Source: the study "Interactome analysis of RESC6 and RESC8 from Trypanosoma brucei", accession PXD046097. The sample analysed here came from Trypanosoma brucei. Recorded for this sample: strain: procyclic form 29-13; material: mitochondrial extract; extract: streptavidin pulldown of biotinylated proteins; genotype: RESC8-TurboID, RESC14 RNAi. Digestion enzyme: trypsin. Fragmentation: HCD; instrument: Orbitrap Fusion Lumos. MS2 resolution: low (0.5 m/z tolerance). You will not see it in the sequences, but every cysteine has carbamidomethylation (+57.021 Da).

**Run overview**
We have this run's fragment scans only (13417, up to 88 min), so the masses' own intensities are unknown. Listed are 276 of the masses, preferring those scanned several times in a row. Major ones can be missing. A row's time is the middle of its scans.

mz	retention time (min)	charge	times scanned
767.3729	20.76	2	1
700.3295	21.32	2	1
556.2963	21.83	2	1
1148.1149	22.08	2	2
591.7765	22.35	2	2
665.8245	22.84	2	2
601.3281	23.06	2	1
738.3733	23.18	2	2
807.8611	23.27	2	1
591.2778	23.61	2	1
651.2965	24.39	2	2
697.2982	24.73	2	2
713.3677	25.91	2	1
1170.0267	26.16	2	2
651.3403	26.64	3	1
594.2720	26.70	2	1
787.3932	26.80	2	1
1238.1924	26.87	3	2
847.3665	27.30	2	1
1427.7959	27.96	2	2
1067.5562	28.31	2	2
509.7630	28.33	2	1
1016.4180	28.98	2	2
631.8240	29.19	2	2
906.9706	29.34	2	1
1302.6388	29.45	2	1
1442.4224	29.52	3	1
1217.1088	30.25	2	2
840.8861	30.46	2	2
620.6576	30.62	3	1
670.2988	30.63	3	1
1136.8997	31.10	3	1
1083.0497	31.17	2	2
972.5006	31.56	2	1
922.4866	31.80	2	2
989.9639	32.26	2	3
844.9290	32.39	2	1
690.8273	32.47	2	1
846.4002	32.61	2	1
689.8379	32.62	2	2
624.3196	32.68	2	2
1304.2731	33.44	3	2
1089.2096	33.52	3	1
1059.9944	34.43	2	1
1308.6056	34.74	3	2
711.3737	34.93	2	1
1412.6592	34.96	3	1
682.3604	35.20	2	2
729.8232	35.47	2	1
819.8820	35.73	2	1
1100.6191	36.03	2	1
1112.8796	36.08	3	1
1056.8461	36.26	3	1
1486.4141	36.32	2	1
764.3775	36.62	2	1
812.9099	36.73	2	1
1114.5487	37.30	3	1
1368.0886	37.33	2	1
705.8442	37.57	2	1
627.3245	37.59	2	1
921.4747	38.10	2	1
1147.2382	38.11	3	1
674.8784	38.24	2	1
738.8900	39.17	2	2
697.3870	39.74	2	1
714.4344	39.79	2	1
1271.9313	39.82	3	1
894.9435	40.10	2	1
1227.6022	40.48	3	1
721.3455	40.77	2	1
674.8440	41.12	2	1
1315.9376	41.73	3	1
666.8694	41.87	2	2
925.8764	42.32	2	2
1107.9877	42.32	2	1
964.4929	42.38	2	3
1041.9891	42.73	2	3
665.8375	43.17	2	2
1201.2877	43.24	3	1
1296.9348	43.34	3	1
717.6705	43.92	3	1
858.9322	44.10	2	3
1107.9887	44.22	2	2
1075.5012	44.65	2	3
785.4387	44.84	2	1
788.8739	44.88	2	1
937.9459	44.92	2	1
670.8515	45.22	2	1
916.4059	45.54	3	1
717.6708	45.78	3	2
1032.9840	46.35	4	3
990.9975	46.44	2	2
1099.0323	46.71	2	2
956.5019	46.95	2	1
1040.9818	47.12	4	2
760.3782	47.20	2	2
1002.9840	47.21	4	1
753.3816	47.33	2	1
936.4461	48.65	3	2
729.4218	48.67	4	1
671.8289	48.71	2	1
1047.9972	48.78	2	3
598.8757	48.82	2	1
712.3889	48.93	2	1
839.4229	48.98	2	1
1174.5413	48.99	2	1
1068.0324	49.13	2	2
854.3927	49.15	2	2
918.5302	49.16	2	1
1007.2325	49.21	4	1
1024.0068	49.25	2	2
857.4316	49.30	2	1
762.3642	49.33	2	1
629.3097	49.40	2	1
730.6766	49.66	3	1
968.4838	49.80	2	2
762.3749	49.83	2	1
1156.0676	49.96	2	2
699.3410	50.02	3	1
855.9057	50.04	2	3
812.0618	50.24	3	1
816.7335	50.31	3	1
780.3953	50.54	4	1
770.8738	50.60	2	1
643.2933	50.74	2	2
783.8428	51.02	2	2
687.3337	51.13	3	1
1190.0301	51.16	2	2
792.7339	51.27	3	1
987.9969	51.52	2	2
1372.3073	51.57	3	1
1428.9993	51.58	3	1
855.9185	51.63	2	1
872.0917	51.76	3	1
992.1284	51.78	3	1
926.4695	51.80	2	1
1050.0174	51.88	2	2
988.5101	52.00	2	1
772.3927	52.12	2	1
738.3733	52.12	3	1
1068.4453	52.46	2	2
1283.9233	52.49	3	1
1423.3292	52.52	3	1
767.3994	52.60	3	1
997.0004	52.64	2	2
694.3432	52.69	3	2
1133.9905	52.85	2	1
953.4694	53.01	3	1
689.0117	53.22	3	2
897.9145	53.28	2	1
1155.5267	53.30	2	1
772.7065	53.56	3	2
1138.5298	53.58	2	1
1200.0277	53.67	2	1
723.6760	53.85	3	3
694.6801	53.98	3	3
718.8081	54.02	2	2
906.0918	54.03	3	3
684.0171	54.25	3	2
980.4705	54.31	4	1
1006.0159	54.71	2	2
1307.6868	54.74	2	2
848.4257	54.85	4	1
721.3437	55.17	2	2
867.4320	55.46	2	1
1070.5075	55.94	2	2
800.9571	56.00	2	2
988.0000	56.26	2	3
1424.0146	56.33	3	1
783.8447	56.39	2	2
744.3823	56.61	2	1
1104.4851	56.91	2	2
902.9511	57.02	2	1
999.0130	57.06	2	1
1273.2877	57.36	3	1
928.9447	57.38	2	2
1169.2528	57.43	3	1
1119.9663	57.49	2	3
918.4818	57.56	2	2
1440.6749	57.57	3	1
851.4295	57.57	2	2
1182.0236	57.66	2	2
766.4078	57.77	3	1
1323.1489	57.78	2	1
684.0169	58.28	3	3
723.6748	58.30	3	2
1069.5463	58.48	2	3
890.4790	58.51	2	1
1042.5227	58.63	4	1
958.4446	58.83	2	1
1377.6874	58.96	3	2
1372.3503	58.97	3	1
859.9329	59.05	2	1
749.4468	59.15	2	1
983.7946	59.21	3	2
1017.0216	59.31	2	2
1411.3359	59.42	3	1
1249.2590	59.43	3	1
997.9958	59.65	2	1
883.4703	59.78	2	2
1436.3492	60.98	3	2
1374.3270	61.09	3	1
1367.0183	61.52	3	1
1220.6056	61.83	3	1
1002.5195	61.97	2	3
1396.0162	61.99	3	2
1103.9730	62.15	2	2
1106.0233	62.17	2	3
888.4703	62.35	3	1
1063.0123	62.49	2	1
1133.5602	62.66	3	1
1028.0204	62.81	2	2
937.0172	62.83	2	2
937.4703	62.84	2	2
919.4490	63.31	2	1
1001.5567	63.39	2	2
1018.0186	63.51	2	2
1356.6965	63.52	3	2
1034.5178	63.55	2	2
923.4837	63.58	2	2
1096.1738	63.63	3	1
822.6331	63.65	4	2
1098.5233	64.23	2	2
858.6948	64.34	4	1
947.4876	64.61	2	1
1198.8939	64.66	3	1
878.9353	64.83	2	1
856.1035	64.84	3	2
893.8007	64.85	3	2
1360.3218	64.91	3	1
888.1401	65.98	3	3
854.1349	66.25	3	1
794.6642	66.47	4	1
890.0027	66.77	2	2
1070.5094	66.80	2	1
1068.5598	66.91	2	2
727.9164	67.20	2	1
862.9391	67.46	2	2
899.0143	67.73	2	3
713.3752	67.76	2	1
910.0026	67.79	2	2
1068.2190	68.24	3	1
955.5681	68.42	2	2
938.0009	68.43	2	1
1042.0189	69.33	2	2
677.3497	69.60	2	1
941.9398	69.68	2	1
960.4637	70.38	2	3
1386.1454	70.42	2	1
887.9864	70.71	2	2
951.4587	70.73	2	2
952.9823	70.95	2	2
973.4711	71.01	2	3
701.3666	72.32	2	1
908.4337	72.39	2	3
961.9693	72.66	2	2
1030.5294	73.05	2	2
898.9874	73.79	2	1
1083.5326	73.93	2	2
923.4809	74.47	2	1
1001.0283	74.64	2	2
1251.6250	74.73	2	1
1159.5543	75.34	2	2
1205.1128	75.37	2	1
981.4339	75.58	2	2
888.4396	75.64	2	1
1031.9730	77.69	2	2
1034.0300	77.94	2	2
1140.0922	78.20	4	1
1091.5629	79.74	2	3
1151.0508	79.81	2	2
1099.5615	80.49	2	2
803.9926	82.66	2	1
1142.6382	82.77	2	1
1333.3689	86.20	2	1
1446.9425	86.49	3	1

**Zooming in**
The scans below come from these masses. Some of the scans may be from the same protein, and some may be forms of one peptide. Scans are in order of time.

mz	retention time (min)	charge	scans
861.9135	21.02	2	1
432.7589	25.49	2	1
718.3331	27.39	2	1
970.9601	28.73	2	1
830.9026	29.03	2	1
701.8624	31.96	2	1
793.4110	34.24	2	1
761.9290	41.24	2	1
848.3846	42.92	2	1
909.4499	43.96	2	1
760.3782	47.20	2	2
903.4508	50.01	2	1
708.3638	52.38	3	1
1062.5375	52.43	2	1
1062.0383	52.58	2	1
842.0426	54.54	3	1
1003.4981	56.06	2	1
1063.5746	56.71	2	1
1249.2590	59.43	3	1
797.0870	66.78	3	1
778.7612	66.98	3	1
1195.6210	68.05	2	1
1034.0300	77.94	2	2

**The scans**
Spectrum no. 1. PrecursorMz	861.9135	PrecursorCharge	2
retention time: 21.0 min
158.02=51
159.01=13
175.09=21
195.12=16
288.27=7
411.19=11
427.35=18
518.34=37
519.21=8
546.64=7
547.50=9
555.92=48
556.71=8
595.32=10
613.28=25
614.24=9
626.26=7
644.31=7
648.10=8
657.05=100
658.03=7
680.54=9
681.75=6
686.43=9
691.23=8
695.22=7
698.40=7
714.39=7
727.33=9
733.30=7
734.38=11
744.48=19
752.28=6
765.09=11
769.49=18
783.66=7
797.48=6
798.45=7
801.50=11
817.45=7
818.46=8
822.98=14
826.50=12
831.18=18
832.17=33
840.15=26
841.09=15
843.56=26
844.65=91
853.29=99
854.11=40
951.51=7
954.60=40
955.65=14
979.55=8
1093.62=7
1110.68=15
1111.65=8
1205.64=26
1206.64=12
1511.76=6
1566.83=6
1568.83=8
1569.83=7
Fragment annotation:
175.09: y1 +R
518.34: y5
744.48: y7 +PE
954.60: y9 +PL
1110.68: y10 +R
555.92: y10^2
657.05: y12^2 +SD
714.39: y13^2 +D
765.09: y14^2 +T
195.12: b2 +HG
411.19: b4 +TD
613.28: b6 +SD
769.49: b7 +R
979.55: b9 +PL
1205.64: b11 +PE
727.33: y7-NH3
1093.62: y10-NH3
648.10: y12-H2O^2
1511.76: y14-NH3
1568.83: y15-NH3
595.32: b6-H2O
752.28: b7-NH3
951.51: a9
853.29: parent-H2O^2
519.21: y5 isotope
614.24: b6 isotope
955.65: y9 isotope
1111.65: y10 isotope
1206.64: b11 isotope
1569.83: y15-NH3 isotope
Leading candidate: HGTDSDRPLPEGQGTR 99%

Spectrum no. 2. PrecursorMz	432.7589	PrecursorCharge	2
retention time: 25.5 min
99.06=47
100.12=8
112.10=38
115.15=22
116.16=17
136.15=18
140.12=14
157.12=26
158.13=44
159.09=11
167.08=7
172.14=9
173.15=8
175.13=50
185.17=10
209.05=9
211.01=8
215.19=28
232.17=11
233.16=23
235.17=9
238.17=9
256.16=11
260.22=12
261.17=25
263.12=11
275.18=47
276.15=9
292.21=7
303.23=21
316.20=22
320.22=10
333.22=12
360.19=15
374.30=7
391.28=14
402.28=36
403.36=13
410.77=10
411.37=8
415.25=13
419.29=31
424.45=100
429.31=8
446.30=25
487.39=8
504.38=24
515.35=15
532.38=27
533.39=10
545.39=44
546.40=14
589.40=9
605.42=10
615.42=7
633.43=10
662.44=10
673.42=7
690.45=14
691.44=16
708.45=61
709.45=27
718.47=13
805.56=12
Fragment annotation:
175.13: y1 +R
446.30: y4 +TAV
545.39: y5 +V
708.45: y6 +Y
320.22: b2 +RY
419.29: b3 +V
690.45: b6 +TAV
157.12: y1-H2O
158.13: y1-NH3
429.31: y4-NH3
691.44: y6-NH3
303.23: b2-NH3
402.28: b3-NH3
673.42: b6-NH3
292.21: a2
391.28: a3
662.44: a6
136.15: Imm-Y
403.36: b3-NH3 isotope
546.40: y5 isotope
709.45: y6 isotope
Leading candidate: RYVTAVR 95%

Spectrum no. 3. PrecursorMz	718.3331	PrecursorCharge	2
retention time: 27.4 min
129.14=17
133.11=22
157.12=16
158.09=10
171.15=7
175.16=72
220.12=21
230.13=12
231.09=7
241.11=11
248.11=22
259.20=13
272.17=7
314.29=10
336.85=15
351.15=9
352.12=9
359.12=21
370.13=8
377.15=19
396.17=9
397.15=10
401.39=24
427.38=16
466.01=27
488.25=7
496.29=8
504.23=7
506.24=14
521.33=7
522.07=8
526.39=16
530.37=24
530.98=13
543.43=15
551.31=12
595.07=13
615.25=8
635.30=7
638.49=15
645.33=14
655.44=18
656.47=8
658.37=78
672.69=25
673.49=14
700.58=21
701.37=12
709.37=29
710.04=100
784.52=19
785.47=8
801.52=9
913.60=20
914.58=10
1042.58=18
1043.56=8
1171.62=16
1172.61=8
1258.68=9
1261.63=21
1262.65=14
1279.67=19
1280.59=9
Fragment annotation:
175.16: y1 +R
543.43: y4 +VLR
336.85: y5^2 +E
801.52: y6 +E
401.39: y6^2
466.01: y7^2 +E
530.37: y8^2 +E
595.07: y9^2 +E
638.49: y10^2 +S
248.11: b2 +CS
377.15: b3 +E
506.24: b4 +E
635.30: b5 +E
1261.63: b10
157.12: y1-H2O
526.39: y4-NH3
655.44: y5-NH3
784.52: y6-NH3
1042.58: y8-NH3
521.33: y8-H2O^2
1171.62: y9-NH3
230.13: b2-H2O
359.12: b3-H2O
488.25: b4-H2O
133.11: a1
220.12: a2
709.37: parent-H2O^2
656.47: y5-NH3 isotope
785.47: y6-NH3 isotope
1043.56: y8-NH3 isotope
1172.61: y9-NH3 isotope
1262.65: b10 isotope
Leading candidate: CSEEEEEVLRR 99%

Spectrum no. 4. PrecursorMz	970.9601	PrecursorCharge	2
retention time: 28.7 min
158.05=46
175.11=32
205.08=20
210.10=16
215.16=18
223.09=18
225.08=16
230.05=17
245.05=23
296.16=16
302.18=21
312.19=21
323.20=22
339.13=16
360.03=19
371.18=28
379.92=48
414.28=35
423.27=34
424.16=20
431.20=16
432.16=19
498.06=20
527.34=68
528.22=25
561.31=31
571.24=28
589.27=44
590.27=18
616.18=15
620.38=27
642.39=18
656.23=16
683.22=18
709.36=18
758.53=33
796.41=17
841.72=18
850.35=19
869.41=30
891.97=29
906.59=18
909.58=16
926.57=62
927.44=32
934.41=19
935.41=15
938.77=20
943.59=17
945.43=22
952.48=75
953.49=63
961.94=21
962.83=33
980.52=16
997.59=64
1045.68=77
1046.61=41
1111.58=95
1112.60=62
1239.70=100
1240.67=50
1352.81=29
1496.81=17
Fragment annotation:
175.11: y1 +R
312.19: y2 +H
527.34: y4 +SQ
642.39: y5 +D
869.41: y7 +NL
926.57: y8 +G
997.59: y9 +A
1111.58: y10 +N
1239.70: y11 +K
620.38: y11^2
1352.81: y12 +I
891.97: y16^2
230.05: b3 +SAA
589.27: b6 +DDE
423.27: y3-NH3
980.52: y9-NH3
571.24: b6-H2O
432.16: a5
561.31: a6
961.94: parent-H2O^2
962.83: parent-NH3^2
528.22: y4 isotope
590.27: b6 isotope
927.44: y8 isotope
1112.60: y10 isotope
1240.67: y11 isotope
Leading candidate: SAADDEIKNAGNLDSQHR 99%

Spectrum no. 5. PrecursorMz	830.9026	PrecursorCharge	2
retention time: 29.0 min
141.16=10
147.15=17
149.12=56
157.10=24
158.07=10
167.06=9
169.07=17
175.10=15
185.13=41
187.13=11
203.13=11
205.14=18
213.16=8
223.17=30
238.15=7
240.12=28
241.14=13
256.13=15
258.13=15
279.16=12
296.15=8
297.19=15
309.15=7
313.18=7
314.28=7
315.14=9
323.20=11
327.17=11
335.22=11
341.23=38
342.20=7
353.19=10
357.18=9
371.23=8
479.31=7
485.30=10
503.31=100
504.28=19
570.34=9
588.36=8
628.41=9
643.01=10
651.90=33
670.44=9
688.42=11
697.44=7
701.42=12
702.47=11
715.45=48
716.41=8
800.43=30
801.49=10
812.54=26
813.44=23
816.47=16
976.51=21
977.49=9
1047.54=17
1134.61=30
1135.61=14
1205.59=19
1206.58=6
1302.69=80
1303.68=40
Fragment annotation:
147.15: y1 +K
335.22: y3 +ST
503.31: y5 +PA
715.45: y7 +PD
816.47: y8 +T
976.51: y9 +C
1047.54: y10 +A
1134.61: y11 +S
1205.59: y12 +A
1302.69: y13 +P
651.90: y13^2
157.10: b2 +GV
258.13: b3 +T
485.30: y5-H2O
697.44: y7-H2O
643.01: y13-H2O^2
240.12: b3-H2O
341.23: b4-H2O
504.28: y5 isotope
716.41: y7 isotope
977.49: y9 isotope
1135.61: y11 isotope
1206.58: y12 isotope
1303.68: y13 isotope
Leading candidate: GVTTPASACTPDPASTK 99%

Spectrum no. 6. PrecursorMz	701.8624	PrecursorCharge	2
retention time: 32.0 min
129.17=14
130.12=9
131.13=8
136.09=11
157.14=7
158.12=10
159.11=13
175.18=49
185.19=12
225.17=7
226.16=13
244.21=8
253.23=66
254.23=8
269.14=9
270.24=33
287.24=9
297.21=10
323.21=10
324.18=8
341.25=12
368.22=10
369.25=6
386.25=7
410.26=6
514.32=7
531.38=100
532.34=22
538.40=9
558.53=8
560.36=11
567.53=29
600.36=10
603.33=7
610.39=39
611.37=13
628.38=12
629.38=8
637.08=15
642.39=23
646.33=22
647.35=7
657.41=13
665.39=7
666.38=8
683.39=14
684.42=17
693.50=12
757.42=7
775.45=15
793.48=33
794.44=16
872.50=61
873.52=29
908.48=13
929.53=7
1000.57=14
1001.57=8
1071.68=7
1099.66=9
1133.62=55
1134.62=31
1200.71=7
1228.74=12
Fragment annotation:
175.18: y1 +R
531.38: y5
646.33: y6 +N(+0.98)
793.48: y7 +F
908.48: y8 +D
1133.62: y10 +PQ
567.53: y10^2
270.24: b2 +IR
610.39: b5 +PQD
757.42: b6 +F
872.50: b7 +N(+0.98)
929.53: b8 +G
1000.57: b9 +A
1099.66: b10 +V
1228.74: b11 +E
157.14: y1-H2O
158.12: y1-NH3
287.24: y2-NH3
386.25: y3-NH3
514.32: y5-NH3
628.38: y6-H2O
775.45: y7-H2O
558.53: y10-H2O^2
253.23: b2-NH3
1071.68: a10
1200.71: a11
532.34: y5 isotope
611.37: b5 isotope
647.35: y6 isotope
794.44: y7 isotope
873.52: b7 isotope
1001.57: b9 isotope
1134.62: y10 isotope
Leading candidate: IRPQDFN(+0.98)GAVER 99%

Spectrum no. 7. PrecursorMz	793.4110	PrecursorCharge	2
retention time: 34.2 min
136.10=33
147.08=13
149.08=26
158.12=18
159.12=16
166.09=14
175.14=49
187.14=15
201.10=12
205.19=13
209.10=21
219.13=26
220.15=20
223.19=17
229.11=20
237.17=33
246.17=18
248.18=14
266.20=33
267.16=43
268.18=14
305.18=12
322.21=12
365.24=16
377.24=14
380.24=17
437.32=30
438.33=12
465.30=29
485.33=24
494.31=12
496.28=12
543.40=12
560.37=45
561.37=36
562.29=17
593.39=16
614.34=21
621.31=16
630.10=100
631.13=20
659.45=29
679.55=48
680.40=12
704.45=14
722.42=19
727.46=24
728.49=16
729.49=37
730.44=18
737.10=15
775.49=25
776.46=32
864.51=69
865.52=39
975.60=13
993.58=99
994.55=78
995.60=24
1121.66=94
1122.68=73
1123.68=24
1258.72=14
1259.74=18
Fragment annotation:
175.14: y1 +R
322.21: y2 +F
485.33: y3 +Y
614.34: y4 +E
727.46: y5 +L
864.51: y6 +H
993.58: y7 +E
1121.66: y8 +K
1258.72: y9 +H
630.10: y9^2
679.55: y10^2 +V
737.10: y11^2 +D
229.11: b2 +LD
465.30: b4 +VH
593.39: b5 +K
722.42: b6 +E
158.12: y1-NH3
305.18: y2-NH3
704.45: b6-H2O
201.10: a2
437.32: a4
136.10: Imm-Y
865.52: y6 isotope
994.55: y7 isotope
1122.68: y8 isotope
Leading candidate: LDVHKEHLEYFR 99%

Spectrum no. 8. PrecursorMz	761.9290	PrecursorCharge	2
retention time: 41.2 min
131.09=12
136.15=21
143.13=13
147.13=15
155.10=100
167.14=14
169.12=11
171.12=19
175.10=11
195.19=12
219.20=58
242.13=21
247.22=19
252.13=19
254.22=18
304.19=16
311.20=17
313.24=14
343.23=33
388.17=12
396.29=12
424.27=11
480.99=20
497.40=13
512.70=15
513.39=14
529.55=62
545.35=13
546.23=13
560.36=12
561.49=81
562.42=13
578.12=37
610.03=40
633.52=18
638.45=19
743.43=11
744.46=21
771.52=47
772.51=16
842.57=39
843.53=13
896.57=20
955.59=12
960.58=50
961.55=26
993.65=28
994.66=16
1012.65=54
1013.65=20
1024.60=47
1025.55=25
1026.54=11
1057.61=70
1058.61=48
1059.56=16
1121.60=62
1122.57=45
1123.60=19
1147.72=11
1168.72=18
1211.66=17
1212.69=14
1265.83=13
Fragment annotation:
147.13: y1 +K
343.23: y3 +PV
545.35: y5 +TT
771.52: y7 +PE
842.57: y8 +A
955.59: y9 +I
1012.65: y10 +G
1168.72: y12 +GV
1265.83: y13 +P
633.52: y13^2
171.12: b2 +AV
960.58: b11-H2O
143.13: a2
772.51: y7 isotope
843.53: y8 isotope
961.55: b11-H2O isotope
1013.65: y10 isotope
Leading candidate: AVSPGVGIAPETTPVK 99%

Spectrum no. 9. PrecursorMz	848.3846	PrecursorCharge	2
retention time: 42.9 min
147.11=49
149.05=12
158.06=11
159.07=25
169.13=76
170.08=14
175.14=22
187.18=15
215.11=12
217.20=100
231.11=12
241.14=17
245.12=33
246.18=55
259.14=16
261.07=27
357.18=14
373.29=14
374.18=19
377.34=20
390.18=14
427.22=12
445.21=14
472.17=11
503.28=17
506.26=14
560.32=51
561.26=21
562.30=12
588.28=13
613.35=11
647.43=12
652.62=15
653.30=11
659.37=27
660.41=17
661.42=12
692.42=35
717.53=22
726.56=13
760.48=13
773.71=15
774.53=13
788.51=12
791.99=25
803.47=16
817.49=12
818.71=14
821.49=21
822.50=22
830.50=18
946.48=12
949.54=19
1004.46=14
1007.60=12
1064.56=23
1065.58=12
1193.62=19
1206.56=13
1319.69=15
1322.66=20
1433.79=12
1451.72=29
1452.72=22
Fragment annotation:
147.11: y1 +K
246.18: y2 +V
377.34: y3 +M
506.26: y4 +E
692.42: y5 +W
821.49: y6 +E
949.54: y7 +K
1064.56: y8 +D
1193.62: y9 +E
1322.66: y10 +E
1451.72: y11 +E
726.56: y11^2
791.99: y12^2 +M
245.12: b2 +IM
374.18: b3 +E
503.28: b4 +E
1004.46: b8
1319.69: b10 +WE
803.47: y6-H2O
217.20: a2
159.07: Imm-W
1065.58: y8 isotope
1452.72: y11 isotope
Leading candidate: IMEEEDKEWEMVK 99%

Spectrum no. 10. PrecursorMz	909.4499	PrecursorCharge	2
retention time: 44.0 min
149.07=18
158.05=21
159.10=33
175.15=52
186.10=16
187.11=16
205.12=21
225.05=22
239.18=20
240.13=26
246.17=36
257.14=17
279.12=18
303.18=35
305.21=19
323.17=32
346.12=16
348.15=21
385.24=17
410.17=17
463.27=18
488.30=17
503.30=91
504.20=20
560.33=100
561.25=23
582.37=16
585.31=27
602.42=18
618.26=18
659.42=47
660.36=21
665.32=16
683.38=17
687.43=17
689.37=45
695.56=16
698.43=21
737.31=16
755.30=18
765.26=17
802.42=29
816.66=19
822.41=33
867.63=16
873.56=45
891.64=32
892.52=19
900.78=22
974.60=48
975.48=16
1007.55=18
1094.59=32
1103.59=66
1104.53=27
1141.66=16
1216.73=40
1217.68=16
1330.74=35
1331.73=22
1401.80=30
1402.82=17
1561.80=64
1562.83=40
Fragment annotation:
175.15: y1 +R
303.18: y2 +Q
503.30: y4 +AE
618.26: y5 +D
689.37: y6 +A
802.42: y7 +I
873.56: y8 +A
974.60: y9 +T
1103.59: y10 +E
1216.73: y11 +L
1330.74: y12 +N
1401.80: y13 +A
1561.80: y14 +C
257.14: b2 +KQ
488.30: b4 +CA
602.42: b5 +N
822.41: b15^2
239.18: b2-H2O
240.13: b2-NH3
585.31: b5-NH3
698.43: b6-NH3
687.43: a6
900.78: parent-H2O^2
504.20: y4 isotope
975.48: y9 isotope
1104.53: y10 isotope
1217.68: y11 isotope
1331.73: y12 isotope
1402.82: y13 isotope
1562.83: y14 isotope
Leading candidate: KQCANLETAIADAEQR 99%

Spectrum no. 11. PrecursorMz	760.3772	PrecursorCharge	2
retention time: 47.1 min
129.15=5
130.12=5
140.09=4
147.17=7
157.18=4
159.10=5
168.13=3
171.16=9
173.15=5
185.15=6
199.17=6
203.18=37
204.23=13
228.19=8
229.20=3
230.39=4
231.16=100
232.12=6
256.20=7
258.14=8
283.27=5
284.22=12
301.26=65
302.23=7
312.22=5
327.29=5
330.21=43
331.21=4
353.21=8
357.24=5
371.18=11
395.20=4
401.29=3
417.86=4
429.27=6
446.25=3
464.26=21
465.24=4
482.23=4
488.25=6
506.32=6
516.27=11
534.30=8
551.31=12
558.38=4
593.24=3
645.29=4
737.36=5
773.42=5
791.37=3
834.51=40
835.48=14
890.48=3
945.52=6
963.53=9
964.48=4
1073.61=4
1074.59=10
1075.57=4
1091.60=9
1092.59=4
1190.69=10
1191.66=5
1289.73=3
Fragment annotation:
147.17: y1 +K
204.23: y2 +G
301.26: y3 +P
464.26: y4 +Y
551.31: y5 +S
737.36: y6 +W
834.51: y7 +P
417.86: y7^2
963.53: y8 +E
1091.60: y9 +Q
1190.69: y10 +V
1289.73: y11 +V
231.16: b2 +TE
330.21: b3 +V
429.27: b4 +V
129.15: y1-H2O
283.27: y3-H2O
284.22: y3-NH3
446.25: y4-H2O
534.30: y5-NH3
945.52: y8-H2O
1073.61: y9-H2O
1074.59: y9-NH3
312.22: b3-H2O
203.18: a2
401.29: a4
159.10: Imm-W
465.24: y4 isotope
835.48: y7 isotope
964.48: y8 isotope
1075.57: y9-NH3 isotope
1092.59: y9 isotope
Leading candidate: TEVVQEPWSYPGK 99%

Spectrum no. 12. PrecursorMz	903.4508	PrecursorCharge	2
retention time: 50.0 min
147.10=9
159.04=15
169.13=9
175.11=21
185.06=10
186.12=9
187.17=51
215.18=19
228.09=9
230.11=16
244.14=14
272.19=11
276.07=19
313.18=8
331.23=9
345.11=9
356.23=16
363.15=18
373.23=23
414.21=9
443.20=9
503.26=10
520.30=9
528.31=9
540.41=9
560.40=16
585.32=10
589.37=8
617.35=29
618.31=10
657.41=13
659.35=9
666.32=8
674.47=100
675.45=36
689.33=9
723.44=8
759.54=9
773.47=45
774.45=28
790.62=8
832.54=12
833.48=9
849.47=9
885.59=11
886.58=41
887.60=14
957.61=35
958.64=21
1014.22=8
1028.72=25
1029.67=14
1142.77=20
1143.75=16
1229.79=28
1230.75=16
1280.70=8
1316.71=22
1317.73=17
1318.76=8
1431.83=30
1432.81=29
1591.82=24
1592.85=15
Fragment annotation:
175.11: y1 +R
276.07: y2 +T
373.23: y3 +P
520.30: y4 +F
617.35: y5 +P
674.47: y6 +G
773.47: y7 +V
886.58: y8 +L
957.61: y9 +A
1028.72: y10 +A
1142.77: y11 +N
1229.79: y12 +S
1316.71: y13 +S
1431.83: y14 +D
1591.82: y15 +C
215.18: b2 +TL
849.47: b8
356.23: y3-NH3
503.26: y4-NH3
657.41: y6-NH3
187.17: a2
618.31: y5 isotope
675.45: y6 isotope
774.45: y7 isotope
887.60: y8 isotope
958.64: y9 isotope
1029.67: y10 isotope
1143.75: y11 isotope
1230.75: y12 isotope
1317.73: y13 isotope
1432.81: y14 isotope
1592.85: y15 isotope
Leading candidate: TLCDSSNAALVGPFPTR 99%

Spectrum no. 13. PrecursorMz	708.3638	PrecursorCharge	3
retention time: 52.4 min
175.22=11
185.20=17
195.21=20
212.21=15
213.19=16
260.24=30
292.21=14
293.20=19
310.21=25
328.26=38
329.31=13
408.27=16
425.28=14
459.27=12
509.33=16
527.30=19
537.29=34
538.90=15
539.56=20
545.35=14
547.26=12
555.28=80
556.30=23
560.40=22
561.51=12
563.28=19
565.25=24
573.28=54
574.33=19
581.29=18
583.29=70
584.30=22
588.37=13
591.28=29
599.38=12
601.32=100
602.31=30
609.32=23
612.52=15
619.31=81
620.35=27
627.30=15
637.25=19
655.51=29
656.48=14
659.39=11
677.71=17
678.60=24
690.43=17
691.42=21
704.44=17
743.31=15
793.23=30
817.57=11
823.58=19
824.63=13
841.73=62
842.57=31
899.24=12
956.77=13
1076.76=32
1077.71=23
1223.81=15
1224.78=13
Fragment annotation:
260.24: y2 +LK
823.58: y7
1076.76: y9 +PR
538.90: y9^2
1223.81: y10 +F
612.52: y10^2
793.23: y13^2 +TEM
841.73: y14^2 +P
899.24: y15^2 +D
956.77: y16^2 +D
212.21: b2 +NP
690.43: b12-H2O^2
824.63: y7 isotope
1077.71: y9 isotope
1224.78: y10 isotope
Leading candidate: NPDDPTEMFPRPPQQILK 99%

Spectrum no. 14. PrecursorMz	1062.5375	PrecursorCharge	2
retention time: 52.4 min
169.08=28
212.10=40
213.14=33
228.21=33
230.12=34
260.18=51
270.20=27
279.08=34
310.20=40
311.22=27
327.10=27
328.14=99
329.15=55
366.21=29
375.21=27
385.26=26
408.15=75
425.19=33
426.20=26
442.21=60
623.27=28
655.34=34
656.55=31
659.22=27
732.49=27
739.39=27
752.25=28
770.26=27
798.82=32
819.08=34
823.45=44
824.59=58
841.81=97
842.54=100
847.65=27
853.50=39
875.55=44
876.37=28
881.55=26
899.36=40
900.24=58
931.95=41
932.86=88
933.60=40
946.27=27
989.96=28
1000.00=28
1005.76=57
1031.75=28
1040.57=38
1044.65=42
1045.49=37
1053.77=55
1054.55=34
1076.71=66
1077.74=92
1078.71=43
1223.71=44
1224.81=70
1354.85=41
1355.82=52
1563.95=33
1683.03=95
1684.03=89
Fragment annotation:
260.18: y2 +LK
824.59: y7
1077.74: y9 +PR
1224.81: y10 +F
1355.82: y11 +M
1683.03: y14 +PTE
1005.76: y17^2 +PDD
212.10: b2 +NP
327.10: b3 +D
442.21: b4 +D
310.20: b3-NH3
425.19: b4-NH3
623.27: b6-NH3
752.25: b7-NH3
1053.77: parent-H2O^2
1078.71: y9 isotope
1684.03: y14 isotope
Leading candidate: NPDDPTEMFPRPPQ(+0.98)QILK 35%; else NPDDPTEMFPRPPQQ(+0.98)ILK 25%; else another sequence or form 40%

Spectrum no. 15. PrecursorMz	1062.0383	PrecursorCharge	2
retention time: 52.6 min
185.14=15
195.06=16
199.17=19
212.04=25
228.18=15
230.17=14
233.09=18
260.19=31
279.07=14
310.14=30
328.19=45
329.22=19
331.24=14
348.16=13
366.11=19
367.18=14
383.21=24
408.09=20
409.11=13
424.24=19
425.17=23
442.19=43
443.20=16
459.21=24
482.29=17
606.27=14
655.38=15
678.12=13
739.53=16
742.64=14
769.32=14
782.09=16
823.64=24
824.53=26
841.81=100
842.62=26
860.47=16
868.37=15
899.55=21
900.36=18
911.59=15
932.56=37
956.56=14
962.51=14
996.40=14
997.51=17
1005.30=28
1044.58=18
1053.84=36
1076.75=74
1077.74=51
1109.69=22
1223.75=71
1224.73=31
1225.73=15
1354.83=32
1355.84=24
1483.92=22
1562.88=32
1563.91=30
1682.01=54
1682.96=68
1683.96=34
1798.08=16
The same neutral mass as scan 13, in a different charge state and at about the same time. Recurring here: that scan's b2, y2, y7, y9, y10, y14^2 and y16^2.
Fragment annotation:
260.19: y2 +LK
823.64: y7
1076.75: y9 +PR
1223.75: y10 +F
1354.83: y11 +M
678.12: y11^2
1483.92: y12 +E
742.64: y12^2
1682.01: y14 +PT
841.81: y14^2
956.56: y16^2 +DD
1005.30: y17^2 +P
212.04: b2 +NP
442.19: b4 +DD
769.32: b7 +PTE
932.56: b16^2
962.51: y8-NH3
195.06: b2-NH3
310.14: b3-NH3
424.24: b4-H2O
425.17: b4-NH3
443.20: b4 isotope
1077.74: y9 isotope
1224.73: y10 isotope
1355.84: y11 isotope
1682.96: y14 isotope
Leading candidate: NPDDPTEMFPRPPQQILK 99%

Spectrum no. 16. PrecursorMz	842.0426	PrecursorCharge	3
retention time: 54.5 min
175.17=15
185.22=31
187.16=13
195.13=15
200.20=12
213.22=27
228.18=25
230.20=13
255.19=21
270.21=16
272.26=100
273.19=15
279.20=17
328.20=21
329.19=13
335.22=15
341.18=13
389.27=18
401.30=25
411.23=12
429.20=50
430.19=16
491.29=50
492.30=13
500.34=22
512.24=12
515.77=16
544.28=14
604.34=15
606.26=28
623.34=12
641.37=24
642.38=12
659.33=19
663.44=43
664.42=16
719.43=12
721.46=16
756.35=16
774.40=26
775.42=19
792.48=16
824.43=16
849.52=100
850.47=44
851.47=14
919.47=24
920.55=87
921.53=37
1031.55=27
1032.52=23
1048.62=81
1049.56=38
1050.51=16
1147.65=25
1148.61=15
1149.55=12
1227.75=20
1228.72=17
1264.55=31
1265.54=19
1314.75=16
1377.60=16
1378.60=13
Fragment annotation:
175.17: y1 +R
272.26: y2 +P
401.30: y3 +E
500.34: y4 +V
663.44: y5 +Y
792.48: y6 +E
849.52: y7 +G
920.55: y8 +A
1048.62: y9 +Q
1147.65: y10 +V
659.33: b6
774.40: b7 +D
1264.55: b11
1377.60: b12 +L
255.19: y2-NH3
1031.55: y9-NH3
213.22: b2-H2O
328.20: b3-H2O
512.24: b5-H2O
641.37: b6-H2O
756.35: b7-H2O
642.38: b6-H2O isotope
664.42: y5 isotope
850.47: y7 isotope
921.53: y8 isotope
1032.52: y9-NH3 isotope
1049.56: y9 isotope
1148.61: y10 isotope
1265.54: b11 isotope
1378.60: b12 isotope
Leading candidate: ETDPSEDPDYDLVQAGEYVEPR 99%

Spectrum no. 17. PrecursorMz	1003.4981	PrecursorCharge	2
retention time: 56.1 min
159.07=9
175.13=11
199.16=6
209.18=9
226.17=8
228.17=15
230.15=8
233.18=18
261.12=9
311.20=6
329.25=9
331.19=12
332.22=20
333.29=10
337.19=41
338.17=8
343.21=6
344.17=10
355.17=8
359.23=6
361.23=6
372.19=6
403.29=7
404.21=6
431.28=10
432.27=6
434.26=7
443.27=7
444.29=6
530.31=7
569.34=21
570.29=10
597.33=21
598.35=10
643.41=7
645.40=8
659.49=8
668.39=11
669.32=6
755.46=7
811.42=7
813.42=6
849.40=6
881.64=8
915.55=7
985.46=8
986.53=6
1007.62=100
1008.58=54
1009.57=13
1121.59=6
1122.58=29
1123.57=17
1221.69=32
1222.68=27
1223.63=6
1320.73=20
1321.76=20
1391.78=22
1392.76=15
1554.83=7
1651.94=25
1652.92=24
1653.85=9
Fragment annotation:
175.13: y1 +R
359.23: y3 +AL
811.42: y6 +YCE
1007.62: y8 +PV
1122.58: y9 +D
1221.69: y10 +V
1320.73: y11 +V
1391.78: y12 +A
1554.83: y13 +Y
1651.94: y14 +P
355.17: b3 +EPQ
881.64: y15-H2O^2
209.18: b2-H2O
337.19: b3-H2O
434.26: b4-H2O
597.33: b5-H2O
668.39: b6-H2O
199.16: a2
1008.58: y8 isotope
1123.57: y9 isotope
1222.68: y10 isotope
1321.76: y11 isotope
1392.76: y12 isotope
1652.92: y14 isotope
Leading candidate: EPQPYAVVDPVYCEALR 99%

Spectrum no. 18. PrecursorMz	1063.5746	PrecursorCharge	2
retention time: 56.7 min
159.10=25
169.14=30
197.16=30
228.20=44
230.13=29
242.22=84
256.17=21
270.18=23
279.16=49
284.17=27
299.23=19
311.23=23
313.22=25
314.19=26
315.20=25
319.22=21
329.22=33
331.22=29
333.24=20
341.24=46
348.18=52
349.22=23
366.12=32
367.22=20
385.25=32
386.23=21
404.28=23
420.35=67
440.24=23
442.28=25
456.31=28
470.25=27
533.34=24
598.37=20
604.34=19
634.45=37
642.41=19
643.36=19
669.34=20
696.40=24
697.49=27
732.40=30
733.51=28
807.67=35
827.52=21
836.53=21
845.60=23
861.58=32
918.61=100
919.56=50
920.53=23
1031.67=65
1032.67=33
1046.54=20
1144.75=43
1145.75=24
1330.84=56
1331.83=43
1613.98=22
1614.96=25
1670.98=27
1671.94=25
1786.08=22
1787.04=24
Fragment annotation:
319.22: y3 +TAK
420.35: y4 +T
533.34: y5 +I
634.45: y6 +T
733.51: y7 +V
861.58: y9 +GA
918.61: y10 +G
1031.67: y11 +L
1144.75: y12 +L
1330.84: y14 +GE
1613.98: y17 +PGE
807.67: y17^2
1670.98: y18 +G
1786.08: y19 +D
242.22: b3 +AAV
341.24: b4 +V
456.31: b5 +D
313.22: a4
919.56: y10 isotope
1032.67: y11 isotope
1145.75: y12 isotope
1331.83: y14 isotope
1614.96: y17 isotope
1671.94: y18 isotope
1787.04: y19 isotope
Leading candidate: AAVVDGPGEGELLGGAVTITTAK 99%

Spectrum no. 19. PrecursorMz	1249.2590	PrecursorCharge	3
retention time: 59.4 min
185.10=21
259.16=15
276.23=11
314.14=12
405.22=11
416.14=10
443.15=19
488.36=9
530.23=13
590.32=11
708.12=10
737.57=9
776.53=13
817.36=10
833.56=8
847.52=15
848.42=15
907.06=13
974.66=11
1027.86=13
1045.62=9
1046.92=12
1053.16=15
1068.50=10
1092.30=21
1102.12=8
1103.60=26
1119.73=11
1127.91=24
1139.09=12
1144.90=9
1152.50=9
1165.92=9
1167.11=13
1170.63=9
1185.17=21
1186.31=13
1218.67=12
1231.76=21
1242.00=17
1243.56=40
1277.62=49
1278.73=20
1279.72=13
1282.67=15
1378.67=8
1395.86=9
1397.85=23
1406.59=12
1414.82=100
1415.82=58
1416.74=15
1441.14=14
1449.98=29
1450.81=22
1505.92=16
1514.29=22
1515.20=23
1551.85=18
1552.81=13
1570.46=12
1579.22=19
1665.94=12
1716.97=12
Fragment annotation:
276.23: y2 +TR
488.36: y4 +VL
974.66: y8
1103.60: y9 +E
1218.67: y10 +D
1414.82: y12 +PV
708.12: y12^2
1551.85: y13 +H
776.53: y13^2
1665.94: y14 +N
833.56: y14^2
907.06: y15^2 +F
1027.86: y17^2 +IE
1092.30: y19^2 +AG
1127.91: y20^2 +A
1185.17: y21^2 +D
1242.00: y22^2 +L
1406.59: y25^2 +EEA
1449.98: y26^2 +S
1514.29: y27^2 +E
1144.90: y30^3 +EFK
185.10: b2 +AL
314.14: b3 +E
443.15: b4 +E
590.32: b5 +F
847.52: b7 +KE
817.36: b15^2
1165.92: b21^2
259.16: y2-NH3
1045.62: b9-H2O
1415.82: y12 isotope
1552.81: y13 isotope
Leading candidate: ALEEFKESEEALDAAGIEFNHPVDENNEEVLTR picked at isotope +1 70%; else ALEEFKESEEALDAAGIEFN(+0.98)HPVDENNEEVLTR 5%; else another sequence or form 25%

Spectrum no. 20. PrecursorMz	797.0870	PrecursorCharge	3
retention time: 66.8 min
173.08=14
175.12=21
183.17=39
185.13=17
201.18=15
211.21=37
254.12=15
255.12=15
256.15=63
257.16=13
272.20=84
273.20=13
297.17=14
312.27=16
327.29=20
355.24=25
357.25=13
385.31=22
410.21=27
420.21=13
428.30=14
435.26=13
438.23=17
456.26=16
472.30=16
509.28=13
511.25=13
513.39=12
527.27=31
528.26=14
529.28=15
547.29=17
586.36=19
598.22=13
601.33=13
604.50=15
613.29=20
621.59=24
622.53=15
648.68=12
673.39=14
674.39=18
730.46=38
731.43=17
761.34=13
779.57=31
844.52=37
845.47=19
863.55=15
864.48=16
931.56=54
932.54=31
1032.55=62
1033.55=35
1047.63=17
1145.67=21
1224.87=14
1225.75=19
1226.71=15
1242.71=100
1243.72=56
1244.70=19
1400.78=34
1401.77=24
Fragment annotation:
175.12: y1 +R
272.20: y2 +P
385.31: y3 +I
472.30: y4 +S
586.36: y5 +N
673.39: y6 +S
730.46: y7 +G
844.52: y8 +N
931.56: y9 +S
1032.55: y10 +T
1145.67: y11 +L
1242.71: y12 +P
1400.78: y14 +SA
256.15: b3 +AAL
355.24: b4 +V
456.26: b5 +T
527.27: b6 +A
674.39: b7 +F
254.12: y2-H2O
438.23: b5-H2O
509.28: b6-H2O
327.29: a4
428.30: a5
528.26: b6 isotope
731.43: y7 isotope
845.47: y8 isotope
932.54: y9 isotope
1033.55: y10 isotope
1243.72: y12 isotope
1401.77: y14 isotope
Leading candidate: AALVTAFDSISAPLTSNGSNSIPR 99%

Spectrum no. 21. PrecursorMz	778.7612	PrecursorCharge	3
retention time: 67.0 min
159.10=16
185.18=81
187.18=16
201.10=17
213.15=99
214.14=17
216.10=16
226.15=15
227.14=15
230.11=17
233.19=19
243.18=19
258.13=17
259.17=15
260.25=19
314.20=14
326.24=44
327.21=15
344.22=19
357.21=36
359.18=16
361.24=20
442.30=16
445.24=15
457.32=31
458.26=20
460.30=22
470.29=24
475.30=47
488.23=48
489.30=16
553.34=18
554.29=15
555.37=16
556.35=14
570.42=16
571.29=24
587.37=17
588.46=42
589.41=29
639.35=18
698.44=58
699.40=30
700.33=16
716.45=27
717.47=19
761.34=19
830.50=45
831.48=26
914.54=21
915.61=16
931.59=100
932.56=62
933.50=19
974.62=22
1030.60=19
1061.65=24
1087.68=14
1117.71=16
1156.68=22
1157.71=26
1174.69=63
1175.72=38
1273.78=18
Fragment annotation:
260.25: y2 +LK
361.24: y3 +T
475.30: y4 +N
588.46: y5 +L
716.45: y6 +Q
830.50: y7 +N
931.59: y8 +T
1030.60: y9 +V
1117.71: y10 +S
1174.69: y11 +G
1273.78: y12 +V
213.15: b2 +VL
326.24: b3 +L
243.18: y2-NH3
344.22: y3-NH3
457.32: y4-H2O
570.42: y5-H2O
698.44: y6-H2O
1156.68: y11-H2O
185.18: a2
914.54: b8-H2O or y8-NH3
1061.65: b9 or y19^2
831.48: y7 isotope
1175.72: y11 isotope
Leading candidate: VLLFTTQEEVGSVTNQLNTLK 99%

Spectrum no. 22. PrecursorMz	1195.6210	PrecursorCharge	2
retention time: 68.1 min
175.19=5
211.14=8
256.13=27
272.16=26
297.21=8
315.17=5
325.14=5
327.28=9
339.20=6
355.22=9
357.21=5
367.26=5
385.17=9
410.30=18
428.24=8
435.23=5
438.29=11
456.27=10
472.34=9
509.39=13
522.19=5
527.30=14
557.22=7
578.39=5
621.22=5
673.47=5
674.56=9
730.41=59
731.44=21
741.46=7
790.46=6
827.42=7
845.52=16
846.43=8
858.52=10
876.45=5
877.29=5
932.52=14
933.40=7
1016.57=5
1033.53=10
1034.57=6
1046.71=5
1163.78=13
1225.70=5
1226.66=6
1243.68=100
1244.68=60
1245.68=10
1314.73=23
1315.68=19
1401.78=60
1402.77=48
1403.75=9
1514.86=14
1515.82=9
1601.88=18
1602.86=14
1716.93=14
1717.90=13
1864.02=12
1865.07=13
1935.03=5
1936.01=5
Against scan 20, the neutral mass is about 0.99 Da heavier. The peaks in common include scan 20's b6, b7, y1, y2, y3, y4, y6 and y7.
Fragment annotation:
175.19: y1 +R
272.16: y2 +P
385.17: y3 +I
472.34: y4 +S
673.47: y6 +SN
730.41: y7 +G
845.52: y8 +N(+0.98)
932.52: y9 +S
1033.53: y10 +T
1243.68: y12 +PL
1314.73: y13 +A
1401.78: y14 +S
1514.86: y15 +I
1601.88: y16 +S
1716.93: y17 +D
1864.02: y18 +F
1935.03: y19 +A
256.13: b3 +AAL
355.22: b4 +V
456.27: b5 +T
527.30: b6 +A
674.56: b7 +F
876.45: b9 +DS
367.26: y3-H2O
827.42: y8-H2O
1016.57: y10-NH3
1225.70: y12-H2O
438.29: b5-H2O
509.39: b6-H2O
858.52: b9-H2O
327.28: a4
428.24: a5
731.44: y7 isotope
846.43: y8 isotope
933.40: y9 isotope
1034.57: y10 isotope
1315.68: y13 isotope
1402.77: y14 isotope
1515.82: y15 isotope
1602.86: y16 isotope
1865.07: y18 isotope
1936.01: y19 isotope
Leading candidate: AALVTAFDSISAPLTSN(+0.98)GSNSIPR 95%

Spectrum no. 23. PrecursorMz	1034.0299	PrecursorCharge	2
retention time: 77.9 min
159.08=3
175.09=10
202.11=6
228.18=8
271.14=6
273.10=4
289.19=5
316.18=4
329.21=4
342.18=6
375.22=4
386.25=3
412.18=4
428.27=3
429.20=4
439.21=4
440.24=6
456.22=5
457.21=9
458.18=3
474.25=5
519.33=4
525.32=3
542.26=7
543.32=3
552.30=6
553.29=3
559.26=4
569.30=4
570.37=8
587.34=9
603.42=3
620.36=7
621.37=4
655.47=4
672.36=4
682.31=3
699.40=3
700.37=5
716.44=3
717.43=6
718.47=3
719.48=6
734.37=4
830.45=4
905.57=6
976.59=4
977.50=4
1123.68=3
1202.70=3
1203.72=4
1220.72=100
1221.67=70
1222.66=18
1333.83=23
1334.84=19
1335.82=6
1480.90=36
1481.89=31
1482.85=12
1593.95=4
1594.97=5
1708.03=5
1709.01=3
Fragment annotation:
175.09: y1 +R
519.33: y5
620.36: y6 +T
719.48: y7 +V
905.57: y9 +SV
976.59: y10 +A
1123.68: y11 +F
1220.72: y12 +P
1333.83: y13 +L
1480.90: y14 +F
1593.95: y15 +I
1708.03: y16 +N
202.11: b2 +SN
289.19: b3 +S
474.25: b5 +AN
587.34: b6 +I
734.37: b7 +F
273.10: y2-NH3
603.42: y6-NH3
1202.70: y12-H2O
1203.72: y12-NH3
271.14: b3-H2O
342.18: b4-H2O
456.22: b5-H2O
457.21: b5-NH3
569.30: b6-H2O
570.37: b6-NH3
716.44: b7-H2O
717.43: b7-NH3
830.45: b8-NH3
559.26: a6
458.18: b5-NH3 isotope
718.47: b7-NH3 isotope
1221.67: y12 isotope
1334.84: y13 isotope
1481.89: y14 isotope
1594.97: y15 isotope
1709.01: y16 isotope
Leading candidate: SNSANIFLPFASVVTGTADR 99%

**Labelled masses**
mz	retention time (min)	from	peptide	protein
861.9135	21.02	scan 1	HGTDSDRPLPEGQGTR	Tb07.22O10.380
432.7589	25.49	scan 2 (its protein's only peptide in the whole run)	RYVTAVR	ATP-dependent RNA helicase, putative (Q385X9) (rests on one peptide)
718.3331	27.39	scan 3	CSEEEEEVLRR	Uncharacterized protein (Q4GYF5)
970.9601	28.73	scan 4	SAADDEIKNAGNLDSQHR	Tb07.22O10.380
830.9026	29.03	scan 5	GVTTPASACTPDPASTK	25N14.30
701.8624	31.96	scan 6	IRPQDFN(+0.98)GAVER	Uncharacterized protein (Q4GYF5)
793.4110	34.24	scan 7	LDVHKEHLEYFR	PFRC
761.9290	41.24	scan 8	AVSPGVGIAPETTPVK	Uncharacterized protein (Q383B7)
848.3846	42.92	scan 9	IMEEEDKEWEMVK	Uncharacterized protein (Q4GYF5)
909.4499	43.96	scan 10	KQCANLETAIADAEQR	-
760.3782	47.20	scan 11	TEVVQEPWSYPGK	Uncharacterized protein (Q4GYF5)
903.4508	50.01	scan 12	TLCDSSNAALVGPFPTR	Adenosine transporter, putative (Q38EK0)
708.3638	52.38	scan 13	NPDDPTEMFPRPPQQILK	Uncharacterized protein (Q4GYF5)
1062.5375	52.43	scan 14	NPDDPTEMFPRPPQ(+0.98)QILK (only a guess)	Uncharacterized protein (Q4GYF5), if the peptide is right
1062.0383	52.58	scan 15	NPDDPTEMFPRPPQQILK	Uncharacterized protein (Q4GYF5)
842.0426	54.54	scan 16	ETDPSEDPDYDLVQAGEYVEPR	Uncharacterized protein (Q4GYF5)
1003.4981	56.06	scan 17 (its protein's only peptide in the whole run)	EPQPYAVVDPVYCEALR	Large ribosomal subunit protein uL29m (Q38EM7) (rests on one peptide)
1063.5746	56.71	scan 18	AAVVDGPGEGELLGGAVTITTAK	25N14.30
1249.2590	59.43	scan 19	ALEEFKESEEALDAAGIEFNHPVDENNEEVLTR picked at isotope +1 (uncertain)	a variant or close relative of PFRC, if the peptide is right
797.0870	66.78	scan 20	AALVTAFDSISAPLTSNGSNSIPR	Tb07.22O10.380
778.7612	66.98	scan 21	VLLFTTQEEVGSVTNQLNTLK	ATP-dependent DEAD/H RNA helicase, putative (Q384W4)
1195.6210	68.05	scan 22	AALVTAFDSISAPLTSN(+0.98)GSNSIPR	Tb07.22O10.380
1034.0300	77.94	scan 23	SNSANIFLPFASVVTGTADR	25N14.30

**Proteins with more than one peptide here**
- Scans 1, 4, 20 and 22: 3 peptides of Uncharacterized protein (Tb07.22O10.380, Q57XN5). These scans cover residues 219-242 and 569-602 of its 951 residues.
- Scans 3, 6, 9, 11, 13, 15 and 16: 6 peptides of Uncharacterized protein (TB927.1.4230, Q4GYF5). These scans cover residues 140-157, 220-243, 245-269 and 283-304 of its 426 residues. Scan 14 may belong here too.
- Scans 5, 18 and 23: 3 peptides of RNA-editing complex protein MP81 (25N14.30, Q586L9). These scans cover residues 234-256, 336-355 and 665-681 of its 762 residues.